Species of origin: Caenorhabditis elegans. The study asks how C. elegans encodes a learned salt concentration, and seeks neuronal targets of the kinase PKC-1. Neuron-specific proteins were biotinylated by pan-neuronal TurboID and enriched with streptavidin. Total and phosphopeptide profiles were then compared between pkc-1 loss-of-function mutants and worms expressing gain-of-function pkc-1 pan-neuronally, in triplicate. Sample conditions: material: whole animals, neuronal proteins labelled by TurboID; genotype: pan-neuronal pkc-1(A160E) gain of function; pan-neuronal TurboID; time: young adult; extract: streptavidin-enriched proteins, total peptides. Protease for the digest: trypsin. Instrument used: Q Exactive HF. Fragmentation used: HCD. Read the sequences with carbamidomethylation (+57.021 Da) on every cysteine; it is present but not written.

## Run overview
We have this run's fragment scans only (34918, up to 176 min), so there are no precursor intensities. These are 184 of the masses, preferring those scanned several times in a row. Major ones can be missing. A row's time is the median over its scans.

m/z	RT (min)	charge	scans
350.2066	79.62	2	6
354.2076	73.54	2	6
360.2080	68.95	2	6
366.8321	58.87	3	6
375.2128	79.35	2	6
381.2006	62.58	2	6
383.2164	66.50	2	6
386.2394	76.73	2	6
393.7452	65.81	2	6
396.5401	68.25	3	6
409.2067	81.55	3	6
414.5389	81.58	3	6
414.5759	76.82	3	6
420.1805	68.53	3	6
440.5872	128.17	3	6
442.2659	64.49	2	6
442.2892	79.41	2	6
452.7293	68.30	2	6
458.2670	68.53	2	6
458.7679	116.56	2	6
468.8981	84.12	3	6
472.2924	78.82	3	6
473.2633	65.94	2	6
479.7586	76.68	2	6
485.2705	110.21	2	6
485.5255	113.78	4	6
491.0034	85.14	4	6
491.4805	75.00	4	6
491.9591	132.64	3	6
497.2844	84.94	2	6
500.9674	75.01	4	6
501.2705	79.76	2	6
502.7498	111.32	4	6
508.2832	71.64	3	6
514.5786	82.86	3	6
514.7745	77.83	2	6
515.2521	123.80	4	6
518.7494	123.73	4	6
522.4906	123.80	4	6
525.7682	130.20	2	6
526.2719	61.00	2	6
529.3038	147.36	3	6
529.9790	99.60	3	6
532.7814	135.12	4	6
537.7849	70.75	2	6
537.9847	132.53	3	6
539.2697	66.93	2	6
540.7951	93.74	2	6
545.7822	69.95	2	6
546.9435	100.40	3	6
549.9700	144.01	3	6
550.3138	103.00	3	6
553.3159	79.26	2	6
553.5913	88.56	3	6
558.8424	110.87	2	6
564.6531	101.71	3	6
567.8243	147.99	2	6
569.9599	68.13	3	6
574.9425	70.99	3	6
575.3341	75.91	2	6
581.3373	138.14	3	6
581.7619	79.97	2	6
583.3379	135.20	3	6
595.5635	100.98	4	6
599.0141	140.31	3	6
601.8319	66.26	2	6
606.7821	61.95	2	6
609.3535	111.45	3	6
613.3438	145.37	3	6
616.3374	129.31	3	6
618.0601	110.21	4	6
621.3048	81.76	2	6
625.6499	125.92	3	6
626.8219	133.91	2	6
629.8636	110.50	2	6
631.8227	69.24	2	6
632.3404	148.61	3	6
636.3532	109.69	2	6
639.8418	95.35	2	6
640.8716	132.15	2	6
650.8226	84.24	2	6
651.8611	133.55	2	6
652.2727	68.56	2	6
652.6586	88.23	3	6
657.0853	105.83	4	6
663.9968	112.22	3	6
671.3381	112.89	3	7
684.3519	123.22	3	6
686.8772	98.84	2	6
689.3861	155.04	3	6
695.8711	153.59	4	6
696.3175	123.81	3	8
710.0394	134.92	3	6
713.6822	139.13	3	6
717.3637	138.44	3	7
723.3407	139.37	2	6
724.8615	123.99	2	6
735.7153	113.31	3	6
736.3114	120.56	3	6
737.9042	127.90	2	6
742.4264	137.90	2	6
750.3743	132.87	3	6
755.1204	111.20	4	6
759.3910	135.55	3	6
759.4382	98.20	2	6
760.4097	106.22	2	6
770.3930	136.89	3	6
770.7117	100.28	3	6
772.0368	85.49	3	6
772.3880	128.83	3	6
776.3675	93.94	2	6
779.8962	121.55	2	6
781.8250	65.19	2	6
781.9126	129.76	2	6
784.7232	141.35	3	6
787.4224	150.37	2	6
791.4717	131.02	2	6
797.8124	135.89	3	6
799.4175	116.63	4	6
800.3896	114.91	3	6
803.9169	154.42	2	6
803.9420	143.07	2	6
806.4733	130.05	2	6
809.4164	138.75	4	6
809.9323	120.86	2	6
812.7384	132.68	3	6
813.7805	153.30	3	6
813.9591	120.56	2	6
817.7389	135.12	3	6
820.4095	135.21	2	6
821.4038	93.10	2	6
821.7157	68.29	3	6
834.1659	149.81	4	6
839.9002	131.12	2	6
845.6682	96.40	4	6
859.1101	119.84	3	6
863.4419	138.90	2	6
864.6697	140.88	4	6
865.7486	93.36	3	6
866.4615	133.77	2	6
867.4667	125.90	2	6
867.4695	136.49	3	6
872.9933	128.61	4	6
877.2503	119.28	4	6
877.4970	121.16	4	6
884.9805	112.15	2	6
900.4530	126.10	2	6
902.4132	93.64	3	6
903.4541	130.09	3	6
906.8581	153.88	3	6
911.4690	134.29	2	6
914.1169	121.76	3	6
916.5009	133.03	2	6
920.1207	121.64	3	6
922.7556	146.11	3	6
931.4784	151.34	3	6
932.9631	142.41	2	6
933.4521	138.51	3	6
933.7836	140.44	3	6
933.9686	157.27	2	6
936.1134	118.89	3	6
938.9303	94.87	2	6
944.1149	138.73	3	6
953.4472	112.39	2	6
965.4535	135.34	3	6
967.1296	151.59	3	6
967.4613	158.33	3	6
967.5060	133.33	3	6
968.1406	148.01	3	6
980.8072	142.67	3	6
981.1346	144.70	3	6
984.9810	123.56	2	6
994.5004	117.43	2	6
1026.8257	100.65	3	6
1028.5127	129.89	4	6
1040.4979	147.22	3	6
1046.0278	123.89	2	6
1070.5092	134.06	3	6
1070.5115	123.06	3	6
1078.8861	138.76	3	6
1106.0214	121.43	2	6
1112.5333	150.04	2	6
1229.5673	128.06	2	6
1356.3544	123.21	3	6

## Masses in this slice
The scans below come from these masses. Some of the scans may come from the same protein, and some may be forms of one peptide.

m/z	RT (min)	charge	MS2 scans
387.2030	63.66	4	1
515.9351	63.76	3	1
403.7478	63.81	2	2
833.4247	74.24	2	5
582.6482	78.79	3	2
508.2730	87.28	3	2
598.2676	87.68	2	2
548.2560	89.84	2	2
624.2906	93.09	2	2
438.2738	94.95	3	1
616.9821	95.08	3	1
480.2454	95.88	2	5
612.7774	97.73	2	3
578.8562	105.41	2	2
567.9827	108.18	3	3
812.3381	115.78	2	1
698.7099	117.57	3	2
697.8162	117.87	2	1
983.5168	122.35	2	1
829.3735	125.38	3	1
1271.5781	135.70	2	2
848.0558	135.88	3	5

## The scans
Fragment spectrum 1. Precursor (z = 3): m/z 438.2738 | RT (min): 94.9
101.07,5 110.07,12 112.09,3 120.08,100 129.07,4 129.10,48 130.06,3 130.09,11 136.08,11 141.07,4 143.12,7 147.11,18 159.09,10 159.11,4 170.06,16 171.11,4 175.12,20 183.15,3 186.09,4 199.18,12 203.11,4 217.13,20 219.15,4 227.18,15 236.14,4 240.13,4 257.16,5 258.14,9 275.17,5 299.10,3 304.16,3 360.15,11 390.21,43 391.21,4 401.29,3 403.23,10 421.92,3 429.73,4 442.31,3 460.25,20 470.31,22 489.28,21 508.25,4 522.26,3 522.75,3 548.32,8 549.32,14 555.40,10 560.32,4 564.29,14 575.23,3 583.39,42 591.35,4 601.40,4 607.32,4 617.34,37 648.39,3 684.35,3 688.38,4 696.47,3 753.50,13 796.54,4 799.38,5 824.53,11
First choice: RTLVLLGAVGTGR
Certainty: 99%
Close rivals: none in contention
Ions assigned: y1 at 175.12 | y4 at 390.21 | y5 at 489.28 | y6 at 560.32 | y7 at 617.34 | b4 at 470.31 | b5 at 583.39 | b6 at 696.47 | b7 at 753.50 | b8 at 824.53 | y5-H2O^2+ at 236.14 | a5 at 555.40 | a8 at 796.54 | int VGT-H2O at 240.13 | int VGT at 258.14 | Imm-R-NH3 at 112.09

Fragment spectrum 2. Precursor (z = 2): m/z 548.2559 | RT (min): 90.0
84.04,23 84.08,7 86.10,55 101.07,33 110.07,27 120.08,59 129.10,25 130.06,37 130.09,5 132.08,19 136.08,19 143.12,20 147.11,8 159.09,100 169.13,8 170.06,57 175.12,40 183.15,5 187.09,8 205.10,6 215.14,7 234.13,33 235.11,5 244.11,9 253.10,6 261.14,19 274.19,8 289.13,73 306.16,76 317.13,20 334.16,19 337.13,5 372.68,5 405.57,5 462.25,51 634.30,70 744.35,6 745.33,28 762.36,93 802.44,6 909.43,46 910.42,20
First choice: WFQGDGMVR
Certainty: 99%
Close rivals: none in contention
Ions assigned: y1 at 175.12 | y2 at 274.19 | y4 at 462.25 | y6 at 634.30 | y7 at 762.36 | y8 at 909.43 | b2 at 334.16 | y7-H2O at 744.35 | y7-NH3 at 745.33 | y7-H2O^2+ at 372.68 | a2 at 306.16 | Imm-Q-NH3 at 84.04 | Imm-Q at 101.07 | Imm-F at 120.08 | Imm-W at 159.09

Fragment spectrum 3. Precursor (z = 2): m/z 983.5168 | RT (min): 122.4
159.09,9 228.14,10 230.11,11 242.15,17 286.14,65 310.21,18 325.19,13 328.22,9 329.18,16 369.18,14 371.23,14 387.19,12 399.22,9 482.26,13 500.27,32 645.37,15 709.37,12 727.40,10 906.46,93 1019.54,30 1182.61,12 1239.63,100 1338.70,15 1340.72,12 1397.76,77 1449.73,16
First choice: LGDLTQVGYLPTSLTMEK
Certainty: 90%
Close rivals: none in contention
Ions assigned: y8 at 906.46 | y9 at 1019.54 | y10 at 1182.61 | y11 at 1239.63 | y12 at 1338.70 | b3 at 286.14 | b4 at 399.22 | b5 at 500.27 | b7 at 727.40 | y13-NH3 at 1449.73 | b5-H2O at 482.26 | int QV at 228.14 | int TQ at 230.11 | int TQV at 329.18 | int GDLT at 387.19

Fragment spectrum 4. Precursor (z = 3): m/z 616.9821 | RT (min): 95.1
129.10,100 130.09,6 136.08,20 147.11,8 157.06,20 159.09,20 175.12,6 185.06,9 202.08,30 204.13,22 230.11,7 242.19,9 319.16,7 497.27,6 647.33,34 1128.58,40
First choice: SNYDLKPGDVITQVDGK
Certainty: 90%
Close rivals: none in contention
Ions assigned: y1 at 147.11 | y2 at 204.13 | y3 at 319.16 | y6 at 647.33 | y11 at 1128.58 | b2 at 202.08 | y1-H2O at 129.10 | y1-NH3 at 130.09 | b2-NH3 at 185.06 | int TQ at 230.11 | int LK at 242.19 | Imm-Y at 136.08

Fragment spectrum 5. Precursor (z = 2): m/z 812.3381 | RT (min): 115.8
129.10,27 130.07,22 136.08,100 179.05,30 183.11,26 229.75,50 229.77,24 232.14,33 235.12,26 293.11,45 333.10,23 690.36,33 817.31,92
First choice: YETQWVPHSWMC
Certainty: 90%
Close rivals: none in contention
Ions assigned: y1 at 179.05 | y6 at 817.31 | b2 at 293.11 | int PH at 235.12 | Imm-Y at 136.08

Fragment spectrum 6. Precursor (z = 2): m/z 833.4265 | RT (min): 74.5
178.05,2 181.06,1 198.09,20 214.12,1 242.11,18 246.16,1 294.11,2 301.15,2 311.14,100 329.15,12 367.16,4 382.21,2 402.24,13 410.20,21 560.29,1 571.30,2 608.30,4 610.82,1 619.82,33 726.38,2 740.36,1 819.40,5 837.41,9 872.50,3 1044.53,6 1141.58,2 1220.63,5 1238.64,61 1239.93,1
First choice: (ac)-AQSVPPGDIQTQPGTK
Certainty: 90%
Close rivals: none in contention
Ions assigned: y4 at 402.24 | y10 at 1044.53 | y11 at 1141.58 | y11^2+ at 571.30 | y12 at 1238.64 | y12^2+ at 619.82 | b2 at 242.11 | b3 at 329.15 | y12-H2O at 1220.63 | y12-H2O^2+ at 610.82 | b3-H2O at 311.14 | b4-H2O at 410.20 | a2 at 214.12 | a3 at 301.15 | int PPGD at 367.16 | int PPGDIQ at 608.30

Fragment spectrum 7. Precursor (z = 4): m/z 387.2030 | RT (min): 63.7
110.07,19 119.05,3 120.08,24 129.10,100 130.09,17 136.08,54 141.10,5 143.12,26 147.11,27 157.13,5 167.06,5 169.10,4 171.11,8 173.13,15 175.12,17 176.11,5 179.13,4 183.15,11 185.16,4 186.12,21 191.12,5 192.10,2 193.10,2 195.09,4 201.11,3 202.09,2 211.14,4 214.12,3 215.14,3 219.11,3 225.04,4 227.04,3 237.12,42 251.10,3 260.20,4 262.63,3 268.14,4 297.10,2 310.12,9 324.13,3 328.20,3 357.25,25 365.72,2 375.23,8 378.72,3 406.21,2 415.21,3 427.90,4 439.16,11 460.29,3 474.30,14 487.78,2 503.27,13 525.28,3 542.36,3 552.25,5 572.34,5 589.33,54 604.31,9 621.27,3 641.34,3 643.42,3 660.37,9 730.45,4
First choice: TYDGHEISTGKPLK
Certainty: 99%
Close rivals: none in contention
Ions assigned: y1 at 147.11 | y2 at 260.20 | y3 at 357.25 | y3^2+ at 179.13 | y5 at 542.36 | y6 at 643.42 | y6^3+ at 215.14 | y7 at 730.45 | y7^2+ at 365.72 | y12^2+ at 641.34 | y12^3+ at 427.90 | y1-H2O at 129.10 | y1-NH3 at 130.09 | a2 at 237.12 | int DGH at 310.12 | int GHE at 324.13 | int DGHE at 439.16 | Imm-H at 110.07 | Imm-Y at 136.08

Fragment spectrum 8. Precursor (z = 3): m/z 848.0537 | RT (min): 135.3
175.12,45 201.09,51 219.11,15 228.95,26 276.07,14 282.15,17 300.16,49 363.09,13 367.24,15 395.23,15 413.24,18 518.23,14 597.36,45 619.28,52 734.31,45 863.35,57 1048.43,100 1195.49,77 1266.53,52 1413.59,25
First choice: EAVLLAVSCDAFAFGQEDTNNDR
Certainty: 99%
Close rivals: none in contention
Ions assigned: y1 at 175.12 | y4 at 518.23 | y5 at 619.28 | y6 at 734.31 | y7 at 863.35 | y9 at 1048.43 | y10 at 1195.49 | y11 at 1266.53 | y12 at 1413.59 | b2 at 201.09 | b3 at 300.16 | b4 at 413.24 | b6 at 597.36 | b3-H2O at 282.15 | b4-H2O at 395.23 | int AF at 219.11 | int CD at 276.07 | int SCD at 363.09

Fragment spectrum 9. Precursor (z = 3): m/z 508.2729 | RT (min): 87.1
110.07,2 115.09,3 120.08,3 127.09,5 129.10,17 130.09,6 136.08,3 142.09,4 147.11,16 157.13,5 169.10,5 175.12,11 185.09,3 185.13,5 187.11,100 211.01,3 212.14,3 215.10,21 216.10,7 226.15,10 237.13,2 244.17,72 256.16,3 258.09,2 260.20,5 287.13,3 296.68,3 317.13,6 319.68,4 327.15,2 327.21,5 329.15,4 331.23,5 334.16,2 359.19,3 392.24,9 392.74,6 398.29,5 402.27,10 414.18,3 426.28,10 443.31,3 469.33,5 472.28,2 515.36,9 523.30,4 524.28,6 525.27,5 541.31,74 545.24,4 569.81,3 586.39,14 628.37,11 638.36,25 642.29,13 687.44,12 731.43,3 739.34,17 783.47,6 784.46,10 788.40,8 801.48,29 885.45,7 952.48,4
First choice: RLGVDPPCGVLDPK
Certainty: 99%
Close rivals: none in contention
Ions assigned: y1 at 147.11 | y2 at 244.17 | y3 at 359.19 | y4 at 472.28 | y6 at 628.37 | y7 at 788.40 | y8 at 885.45 | b4 at 426.28 | b5 at 541.31 | b6 at 638.36 | b6^2+ at 319.68 | b9 at 952.48 | y1-H2O at 129.10 | y1-NH3 at 130.09 | y2-H2O at 226.15 | b2-NH3^2+ at 127.09 | b5-H2O at 523.30 | b5-NH3 at 524.28 | a4 at 398.29 | int CGV at 317.13 | int PCGV at 414.18 | int PCGVLD at 642.29
Probable co-eluting peptide: DVNTAIAAIK, 2+, precursor 508.29. Ions: b2 at 215.10 | y2 at 260.20 | b3 at 329.15 | y3 at 331.23 | y4 at 402.27 | y5 at 515.36 | y6 at 586.39 | y7 at 687.44 | y8 at 801.48

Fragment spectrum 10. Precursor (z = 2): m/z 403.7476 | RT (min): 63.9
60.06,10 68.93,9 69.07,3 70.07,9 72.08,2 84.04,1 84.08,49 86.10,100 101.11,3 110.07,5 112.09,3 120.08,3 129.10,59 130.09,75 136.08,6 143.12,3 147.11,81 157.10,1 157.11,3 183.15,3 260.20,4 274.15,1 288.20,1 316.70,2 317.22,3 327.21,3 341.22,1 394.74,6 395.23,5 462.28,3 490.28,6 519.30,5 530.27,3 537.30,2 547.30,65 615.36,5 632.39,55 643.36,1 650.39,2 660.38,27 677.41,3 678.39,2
First choice: RIGYGIK
Certainty: 99%
Close rivals: none in contention
Ions assigned: y1 at 147.11 | y2 at 260.20 | y3 at 317.22 | y5 at 537.30 | y6 at 650.39 | b3 at 327.21 | b4 at 490.28 | b5 at 547.30 | b5^2+ at 274.15 | b6 at 660.38 | y1-H2O at 129.10 | y1-NH3 at 130.09 | b5-NH3 at 530.27 | b6-NH3 at 643.36 | a4 at 462.28 | a5 at 519.30 | a6 at 632.39 | p-H2O^2+ at 394.74 | p-NH3^2+ at 395.23 | Imm-K-NH3 at 84.08 | Imm-L/I at 86.10 | Imm-K at 101.11 | Imm-R-NH3 at 112.09 | Imm-Y at 136.08

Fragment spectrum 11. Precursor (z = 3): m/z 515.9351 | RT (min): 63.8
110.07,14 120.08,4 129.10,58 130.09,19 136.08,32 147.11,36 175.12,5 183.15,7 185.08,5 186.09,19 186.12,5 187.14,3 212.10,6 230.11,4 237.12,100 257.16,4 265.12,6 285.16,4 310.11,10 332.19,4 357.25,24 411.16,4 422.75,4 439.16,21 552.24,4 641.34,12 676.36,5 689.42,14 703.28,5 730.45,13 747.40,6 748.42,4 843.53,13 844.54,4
The same neutral mass as scan 7, at another charge and at about the same time. Shared peaks include that scan's y1, y3, y7 and y12^2+.
First choice: TYDGHEISTGKPLK
Certainty: 90%
Close rivals: none in contention
Ions assigned: y1 at 147.11 | y3 at 357.25 | y7 at 730.45 | y8 at 843.53 | y12^2+ at 641.34 | b2 at 265.12 | y1-H2O at 129.10 | y1-NH3 at 130.09 | a2 at 237.12 | int GK at 186.12 | int DGH at 310.11 | int DGHE at 439.16 | Imm-H at 110.07 | Imm-Y at 136.08

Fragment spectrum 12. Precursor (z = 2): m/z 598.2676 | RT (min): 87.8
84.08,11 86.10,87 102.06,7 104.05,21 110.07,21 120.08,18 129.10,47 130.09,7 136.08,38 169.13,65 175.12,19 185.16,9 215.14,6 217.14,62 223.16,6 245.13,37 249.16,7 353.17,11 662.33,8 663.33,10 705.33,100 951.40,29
First choice: LMMDPMSGASR
Certainty: 60%
Close rivals: anything else (40%)
Ions assigned: y1 at 175.12 | y7 at 705.33 | y7^2+ at 353.17 | y9 at 951.40 | b2 at 245.13 | a2 at 217.14 | Imm-L/I at 86.10 | Imm-M at 104.05

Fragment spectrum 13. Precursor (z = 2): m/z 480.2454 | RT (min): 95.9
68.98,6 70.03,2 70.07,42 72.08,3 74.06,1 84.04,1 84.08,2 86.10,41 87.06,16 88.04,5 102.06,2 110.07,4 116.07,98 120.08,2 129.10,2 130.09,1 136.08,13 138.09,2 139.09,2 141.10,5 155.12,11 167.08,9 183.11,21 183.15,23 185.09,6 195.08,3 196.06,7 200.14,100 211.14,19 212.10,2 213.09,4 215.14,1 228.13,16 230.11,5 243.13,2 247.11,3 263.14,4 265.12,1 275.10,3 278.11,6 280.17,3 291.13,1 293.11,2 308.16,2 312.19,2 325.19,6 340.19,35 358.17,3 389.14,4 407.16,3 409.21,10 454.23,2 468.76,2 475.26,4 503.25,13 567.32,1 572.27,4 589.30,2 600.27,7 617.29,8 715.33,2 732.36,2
First choice: NLPIEYNP
Certainty: 99%
Close rivals: none in contention
Ions assigned: y1 at 116.07 | y2 at 230.11 | y6 at 732.36 | b2 at 228.13 | b3 at 325.19 | b5 at 567.32 | y2-H2O at 212.10 | y2-NH3 at 213.09 | y5-H2O at 617.29 | y6-NH3 at 715.33 | b3-NH3 at 308.16 | a1 at 87.06 | a2 at 200.14 | int LP-CO at 183.15 | int LP at 211.14 | int IE-CO at 215.14 | int IE at 243.13 | int EY-CO at 265.12 | int EY-H2O at 275.10 | int YN at 278.11 | int EY at 293.11 | int PIE at 340.19 | int EYN-H2O at 389.14 | int EYN at 407.16 | int PIEY at 503.25 | Imm-P at 70.07 | Imm-E-H2O at 84.04 | Imm-L/I at 86.10 | Imm-E at 102.06 | Imm-Y at 136.08

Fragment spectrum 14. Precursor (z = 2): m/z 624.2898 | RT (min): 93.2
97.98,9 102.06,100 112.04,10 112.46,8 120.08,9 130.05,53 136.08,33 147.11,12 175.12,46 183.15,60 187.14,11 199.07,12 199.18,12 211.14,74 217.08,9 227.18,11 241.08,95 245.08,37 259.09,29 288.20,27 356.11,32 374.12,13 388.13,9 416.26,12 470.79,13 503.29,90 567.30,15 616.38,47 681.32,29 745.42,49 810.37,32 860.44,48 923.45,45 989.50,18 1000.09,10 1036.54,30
First choice: (ac)-SEEDELSQLR
Certainty: 99%
Close rivals: none in contention
Ions assigned: y1 at 175.12 | y2 at 288.20 | y3 at 416.26 | y4 at 503.29 | y5 at 616.38 | y6 at 745.42 | y7 at 860.44 | y8 at 989.50 | b1 at 130.05 | b2 at 259.09 | b3 at 388.13 | b2-H2O at 241.08 | a1 at 102.06 | int ED-CO at 217.08 | int ED at 245.08 | int EED-H2O at 356.11 | int EED at 374.12
Probable co-eluting peptide: LPLLESGTMGTK, 2+, precursor 623.84. Ions: y1 at 147.11 | b2 at 211.14 | y7 at 681.32 | y8 at 810.37 | y9 at 923.45 | y10 at 1036.54

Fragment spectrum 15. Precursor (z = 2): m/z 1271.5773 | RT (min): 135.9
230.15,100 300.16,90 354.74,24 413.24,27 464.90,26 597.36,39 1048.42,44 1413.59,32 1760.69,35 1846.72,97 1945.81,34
The same neutral mass as scan 8, at another charge. Recurring here: that scan's b3, b4, b6, y9 and y12.
First choice: EAVLLAVSCDAFAFGQEDTNNDR
Certainty: 90%
Close rivals: none in contention
Ions assigned: y9 at 1048.42 | y12 at 1413.59 | y16 at 1846.72 | y17 at 1945.81 | b3 at 300.16 | b4 at 413.24 | b6 at 597.36

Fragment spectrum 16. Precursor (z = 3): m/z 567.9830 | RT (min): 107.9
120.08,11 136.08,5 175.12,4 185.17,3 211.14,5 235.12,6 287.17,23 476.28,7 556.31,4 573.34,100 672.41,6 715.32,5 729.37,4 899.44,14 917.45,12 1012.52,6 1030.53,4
First choice: LAPHYFSTIVPLTSR
Certainty: 90%
Close rivals: none in contention
Ions assigned: y1 at 175.12 | y4 at 476.28 | y5 at 573.34 | y5^2+ at 287.17 | y6 at 672.41 | b6 at 729.37 | b8 at 917.45 | b9 at 1030.53 | y5-NH3 at 556.31 | b8-H2O at 899.44 | b9-H2O at 1012.52 | int PL at 211.14 | int PH at 235.12 | Imm-F at 120.08 | Imm-Y at 136.08

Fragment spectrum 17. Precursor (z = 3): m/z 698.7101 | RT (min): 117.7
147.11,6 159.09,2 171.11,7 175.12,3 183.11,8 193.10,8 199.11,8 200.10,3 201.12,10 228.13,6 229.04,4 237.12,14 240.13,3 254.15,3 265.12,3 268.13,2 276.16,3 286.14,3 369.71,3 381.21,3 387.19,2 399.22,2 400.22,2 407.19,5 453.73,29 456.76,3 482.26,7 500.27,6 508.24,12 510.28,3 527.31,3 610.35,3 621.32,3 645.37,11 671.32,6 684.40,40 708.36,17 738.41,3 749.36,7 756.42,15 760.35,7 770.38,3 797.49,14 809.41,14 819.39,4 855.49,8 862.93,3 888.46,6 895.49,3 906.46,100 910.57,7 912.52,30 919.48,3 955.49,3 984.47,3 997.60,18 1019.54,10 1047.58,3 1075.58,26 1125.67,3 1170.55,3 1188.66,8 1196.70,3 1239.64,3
Compared with scan 3, the neutral mass is about 128.09 Da heavier. Shared peaks include scan 3's y8, y9 and y11. Moved by the same mass: that scan's b4 to 527.31 (b5 here), b7 to 855.49 (b8 here).
First choice: KLGDLTQVGYLPTSLTMEK
Certainty: 99%
Close rivals: none in contention
Ions assigned: y1 at 147.11 | y2 at 276.16 | y3 at 407.19 | y4 at 508.24 | y5 at 621.32 | y6 at 708.36 | y7 at 809.41 | y8 at 906.46 | y8^2+ at 453.73 | y9 at 1019.54 | y9^2+ at 510.28 | y11 at 1239.64 | b5 at 527.31 | b7 at 756.42 | b8 at 855.49 | b9 at 912.52 | b9^2+ at 456.76 | b10 at 1075.58 | b11 at 1188.66 | y8-H2O at 888.46 | b4-NH3^2+ at 199.11 | b6-H2O at 610.35 | b7-H2O at 738.41 | b7-H2O^2+ at 369.71 | b9-NH3 at 895.49 | a10 at 1047.58 | int LG at 171.11 | int QV at 228.13 | int LGD at 286.14 | int GDLT at 387.19 | int LGDL at 399.22 | int PTSLT at 500.27
Probable co-eluting peptide: VTAQSIIPGILER, 2+, precursor 698.91. Ions: y1 at 175.12 | b2 at 201.12 | b4 at 400.22 | y6 at 684.40 | y7 at 797.49 | y8 at 910.57 | y9 at 997.60 | y10 at 1125.67 | y11 at 1196.70

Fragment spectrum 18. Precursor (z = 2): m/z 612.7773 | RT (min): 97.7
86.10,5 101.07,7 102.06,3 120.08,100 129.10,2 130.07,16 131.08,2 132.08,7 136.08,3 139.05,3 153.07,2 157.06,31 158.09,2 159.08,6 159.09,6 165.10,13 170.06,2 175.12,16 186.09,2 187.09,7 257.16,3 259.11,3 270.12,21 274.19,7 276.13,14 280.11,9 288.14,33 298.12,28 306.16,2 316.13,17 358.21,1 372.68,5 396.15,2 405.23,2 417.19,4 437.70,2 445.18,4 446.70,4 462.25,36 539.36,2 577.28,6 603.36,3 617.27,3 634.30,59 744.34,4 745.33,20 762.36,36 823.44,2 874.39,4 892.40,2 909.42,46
Against scan 2, the neutral mass is about 129.04 Da heavier. Recurring here: scan 2's y1, y2, y4, y6, y7 and y8.
First choice: EWFQGDGMVR
Certainty: 99%
Close rivals: none in contention
Ions assigned: y1 at 175.12 | y2 at 274.19 | y3 at 405.23 | y4 at 462.25 | y5 at 577.28 | y6 at 634.30 | y7 at 762.36 | y8 at 909.42 | b2 at 316.13 | y1-NH3 at 158.09 | y2-NH3 at 257.16 | y6-NH3 at 617.27 | y7-H2O at 744.34 | y7-NH3 at 745.33 | y7-H2O^2+ at 372.68 | y8-NH3 at 892.40 | y8-NH3^2+ at 446.70 | b2-H2O at 298.12 | a1 at 102.06 | a2 at 288.14 | int QG at 186.09 | int FQ at 276.13 | Imm-Q at 101.07 | Imm-F at 120.08 | Imm-W at 159.09

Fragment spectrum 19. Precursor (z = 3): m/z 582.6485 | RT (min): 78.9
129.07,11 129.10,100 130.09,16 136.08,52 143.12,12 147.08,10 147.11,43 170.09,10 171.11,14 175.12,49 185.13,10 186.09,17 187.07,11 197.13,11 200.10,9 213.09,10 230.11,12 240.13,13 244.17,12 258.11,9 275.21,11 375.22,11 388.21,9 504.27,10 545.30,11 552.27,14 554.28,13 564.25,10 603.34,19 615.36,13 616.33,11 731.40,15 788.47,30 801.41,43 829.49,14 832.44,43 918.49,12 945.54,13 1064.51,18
First choice: KTTVDAGQLTQVEVEK
Certainty: 99%
Close rivals: none in contention
Ions assigned: y1 at 147.11 | y3 at 375.22 | y4 at 504.27 | y5 at 603.34 | y6 at 731.40 | y7 at 832.44 | y8 at 945.54 | b5 at 545.30 | b6 at 616.33 | b8 at 801.41 | y1-H2O at 129.10 | y1-NH3 at 130.09

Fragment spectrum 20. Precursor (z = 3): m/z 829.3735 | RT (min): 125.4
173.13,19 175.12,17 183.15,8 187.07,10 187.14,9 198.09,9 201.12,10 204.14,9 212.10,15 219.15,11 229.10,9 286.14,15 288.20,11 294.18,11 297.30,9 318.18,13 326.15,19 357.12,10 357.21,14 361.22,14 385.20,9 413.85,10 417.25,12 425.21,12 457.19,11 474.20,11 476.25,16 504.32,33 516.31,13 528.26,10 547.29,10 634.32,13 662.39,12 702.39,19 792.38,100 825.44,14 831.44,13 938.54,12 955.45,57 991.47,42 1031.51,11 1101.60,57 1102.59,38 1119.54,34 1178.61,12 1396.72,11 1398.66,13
First choice: EGGMVEWGELDSQLYGTSADSVR
Certainty: 90%
Close rivals: none in contention
Ions assigned: y1 at 175.12 | y3 at 361.22 | y4 at 476.25 | y5 at 547.29 | y6 at 634.32 | y8 at 792.38 | y9 at 955.45 | y13 at 1398.66 | b2 at 187.07 | b5 at 474.20 | b4-H2O at 357.12

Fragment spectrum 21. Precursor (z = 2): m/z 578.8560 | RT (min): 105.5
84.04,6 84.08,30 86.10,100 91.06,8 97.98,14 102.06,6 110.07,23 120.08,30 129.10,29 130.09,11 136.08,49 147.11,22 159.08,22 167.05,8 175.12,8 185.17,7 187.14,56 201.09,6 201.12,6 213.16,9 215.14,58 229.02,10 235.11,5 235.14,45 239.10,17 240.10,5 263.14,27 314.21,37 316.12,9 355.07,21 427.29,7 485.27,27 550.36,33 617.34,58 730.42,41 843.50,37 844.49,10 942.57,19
Relative to scan 1, this peptide measures about 156.10 Da lighter. Recurring here: scan 1's y1 and y7. Shifted by that mass: that scan's b4 to 314.21 (b3 here), b5 to 427.29 (b4 here).
First choice: TLVLLGAVGTGR
Certainty: 90%
Close rivals: none in contention
Ions assigned: y1 at 175.12 | y7 at 617.34 | y8 at 730.42 | y9 at 843.50 | y10 at 942.57 | b2 at 215.14 | b3 at 314.21 | b4 at 427.29 | a2 at 187.14 | int GT at 159.08 | int LV-CO at 185.17 | int LV at 213.16 | Imm-L/I at 86.10

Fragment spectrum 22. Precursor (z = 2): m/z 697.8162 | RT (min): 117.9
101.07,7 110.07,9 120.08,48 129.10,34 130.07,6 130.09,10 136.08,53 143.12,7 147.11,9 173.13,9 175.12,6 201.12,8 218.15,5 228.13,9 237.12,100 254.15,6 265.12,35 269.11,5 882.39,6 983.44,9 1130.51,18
First choice: TYFTSWDEFAK
Certainty: 99%
Close rivals: none in contention
Ions assigned: y1 at 147.11 | y2 at 218.15 | y7 at 882.39 | y8 at 983.44 | y9 at 1130.51 | b2 at 265.12 | y1-H2O at 129.10 | y1-NH3 at 130.09 | y2-NH3 at 201.12 | a2 at 237.12 | Imm-F at 120.08 | Imm-Y at 136.08

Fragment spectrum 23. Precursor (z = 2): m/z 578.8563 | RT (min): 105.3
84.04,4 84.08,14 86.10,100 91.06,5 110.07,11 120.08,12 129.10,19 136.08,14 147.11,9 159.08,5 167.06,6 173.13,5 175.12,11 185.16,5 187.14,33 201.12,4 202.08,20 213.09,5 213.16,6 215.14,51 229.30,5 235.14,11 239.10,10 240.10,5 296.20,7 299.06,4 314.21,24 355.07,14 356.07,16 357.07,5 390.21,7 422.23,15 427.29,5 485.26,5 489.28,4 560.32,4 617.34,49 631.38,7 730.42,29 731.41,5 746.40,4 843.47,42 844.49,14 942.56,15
The same precursor as scan 21 and at about the same time. Shared peaks include that scan's b2, b3, b4, y1, y7, y8 and y10.
First choice: TLVLLGAVGTGR
Certainty: 99%
Close rivals: none in contention
Ions assigned: y1 at 175.12 | y4 at 390.21 | y5 at 489.28 | y6 at 560.32 | y7 at 617.34 | y8 at 730.42 | y10 at 942.56 | b2 at 215.14 | b3 at 314.21 | b4 at 427.29 | b3-H2O at 296.20 | a2 at 187.14 | int GT at 159.08 | int LV-CO at 185.16 | int LV at 213.16 | Imm-L/I at 86.10

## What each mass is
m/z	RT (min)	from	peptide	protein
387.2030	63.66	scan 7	TYDGHEISTGKPLK	hrpr-1
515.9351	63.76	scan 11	TYDGHEISTGKPLK	hrpr-1
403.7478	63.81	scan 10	RIGYGIK	msp-49 (or a close relative)
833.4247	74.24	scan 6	(ac)-AQSVPPGDIQTQPGTK	msp-49 (or a close relative)
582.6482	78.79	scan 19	KTTVDAGQLTQVEVEK	magu-3
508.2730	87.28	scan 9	RLGVDPPCGVLDPK	msp-49 (or a close relative)
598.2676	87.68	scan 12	LMMDPMSGASR (uncertain)	hrpr-1, if the peptide is right
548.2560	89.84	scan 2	WFQGDGMVR	msp-49 (or a close relative)
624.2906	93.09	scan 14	(ac)-SEEDELSQLR	magu-3
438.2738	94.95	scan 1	RTLVLLGAVGTGR	magu-3
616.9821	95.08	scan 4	SNYDLKPGDVITQVDGK	magu-3
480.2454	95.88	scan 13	NLPIEYNP	msp-49 (or a close relative)
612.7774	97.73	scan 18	EWFQGDGMVR	msp-49 (or a close relative)
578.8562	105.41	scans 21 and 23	TLVLLGAVGTGR	magu-3
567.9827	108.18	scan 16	LAPHYFSTIVPLTSR	magu-3
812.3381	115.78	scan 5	YETQWVPHSWMC	magu-3
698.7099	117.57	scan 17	KLGDLTQVGYLPTSLTMEK	magu-3
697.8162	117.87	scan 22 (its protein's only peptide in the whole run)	TYFTSWDEFAK	ZK512.4 (rests on one peptide)
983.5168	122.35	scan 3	LGDLTQVGYLPTSLTMEK	magu-3
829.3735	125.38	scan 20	EGGMVEWGELDSQLYGTSADSVR	magu-3
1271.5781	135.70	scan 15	EAVLLAVSCDAFAFGQEDTNNDR	msp-49 (or a close relative)
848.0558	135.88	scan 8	EAVLLAVSCDAFAFGQEDTNNDR	msp-49 (or a close relative)

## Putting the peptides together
- Scans 1, 3, 4, 5, 14, 16, 17, 19, 20, 21 and 23: 10 peptides of Guanylate kinase-like domain-containing protein (magu-3, P91182). These scans cover residues 2-11, 136-151, 165-181, 256-274, 284-296, 306-320, 346-368 and 468-479 of its 479 residues.
- Scans 2, 6, 8, 9, 10, 13, 15 and 18: 7 peptides of Major sperm protein 49 (msp-49, Q18461). These scans cover residues 2-17, 41-47, 53-89, 108-117 and 120-127 of its 127 residues. Each could also come from a close relative.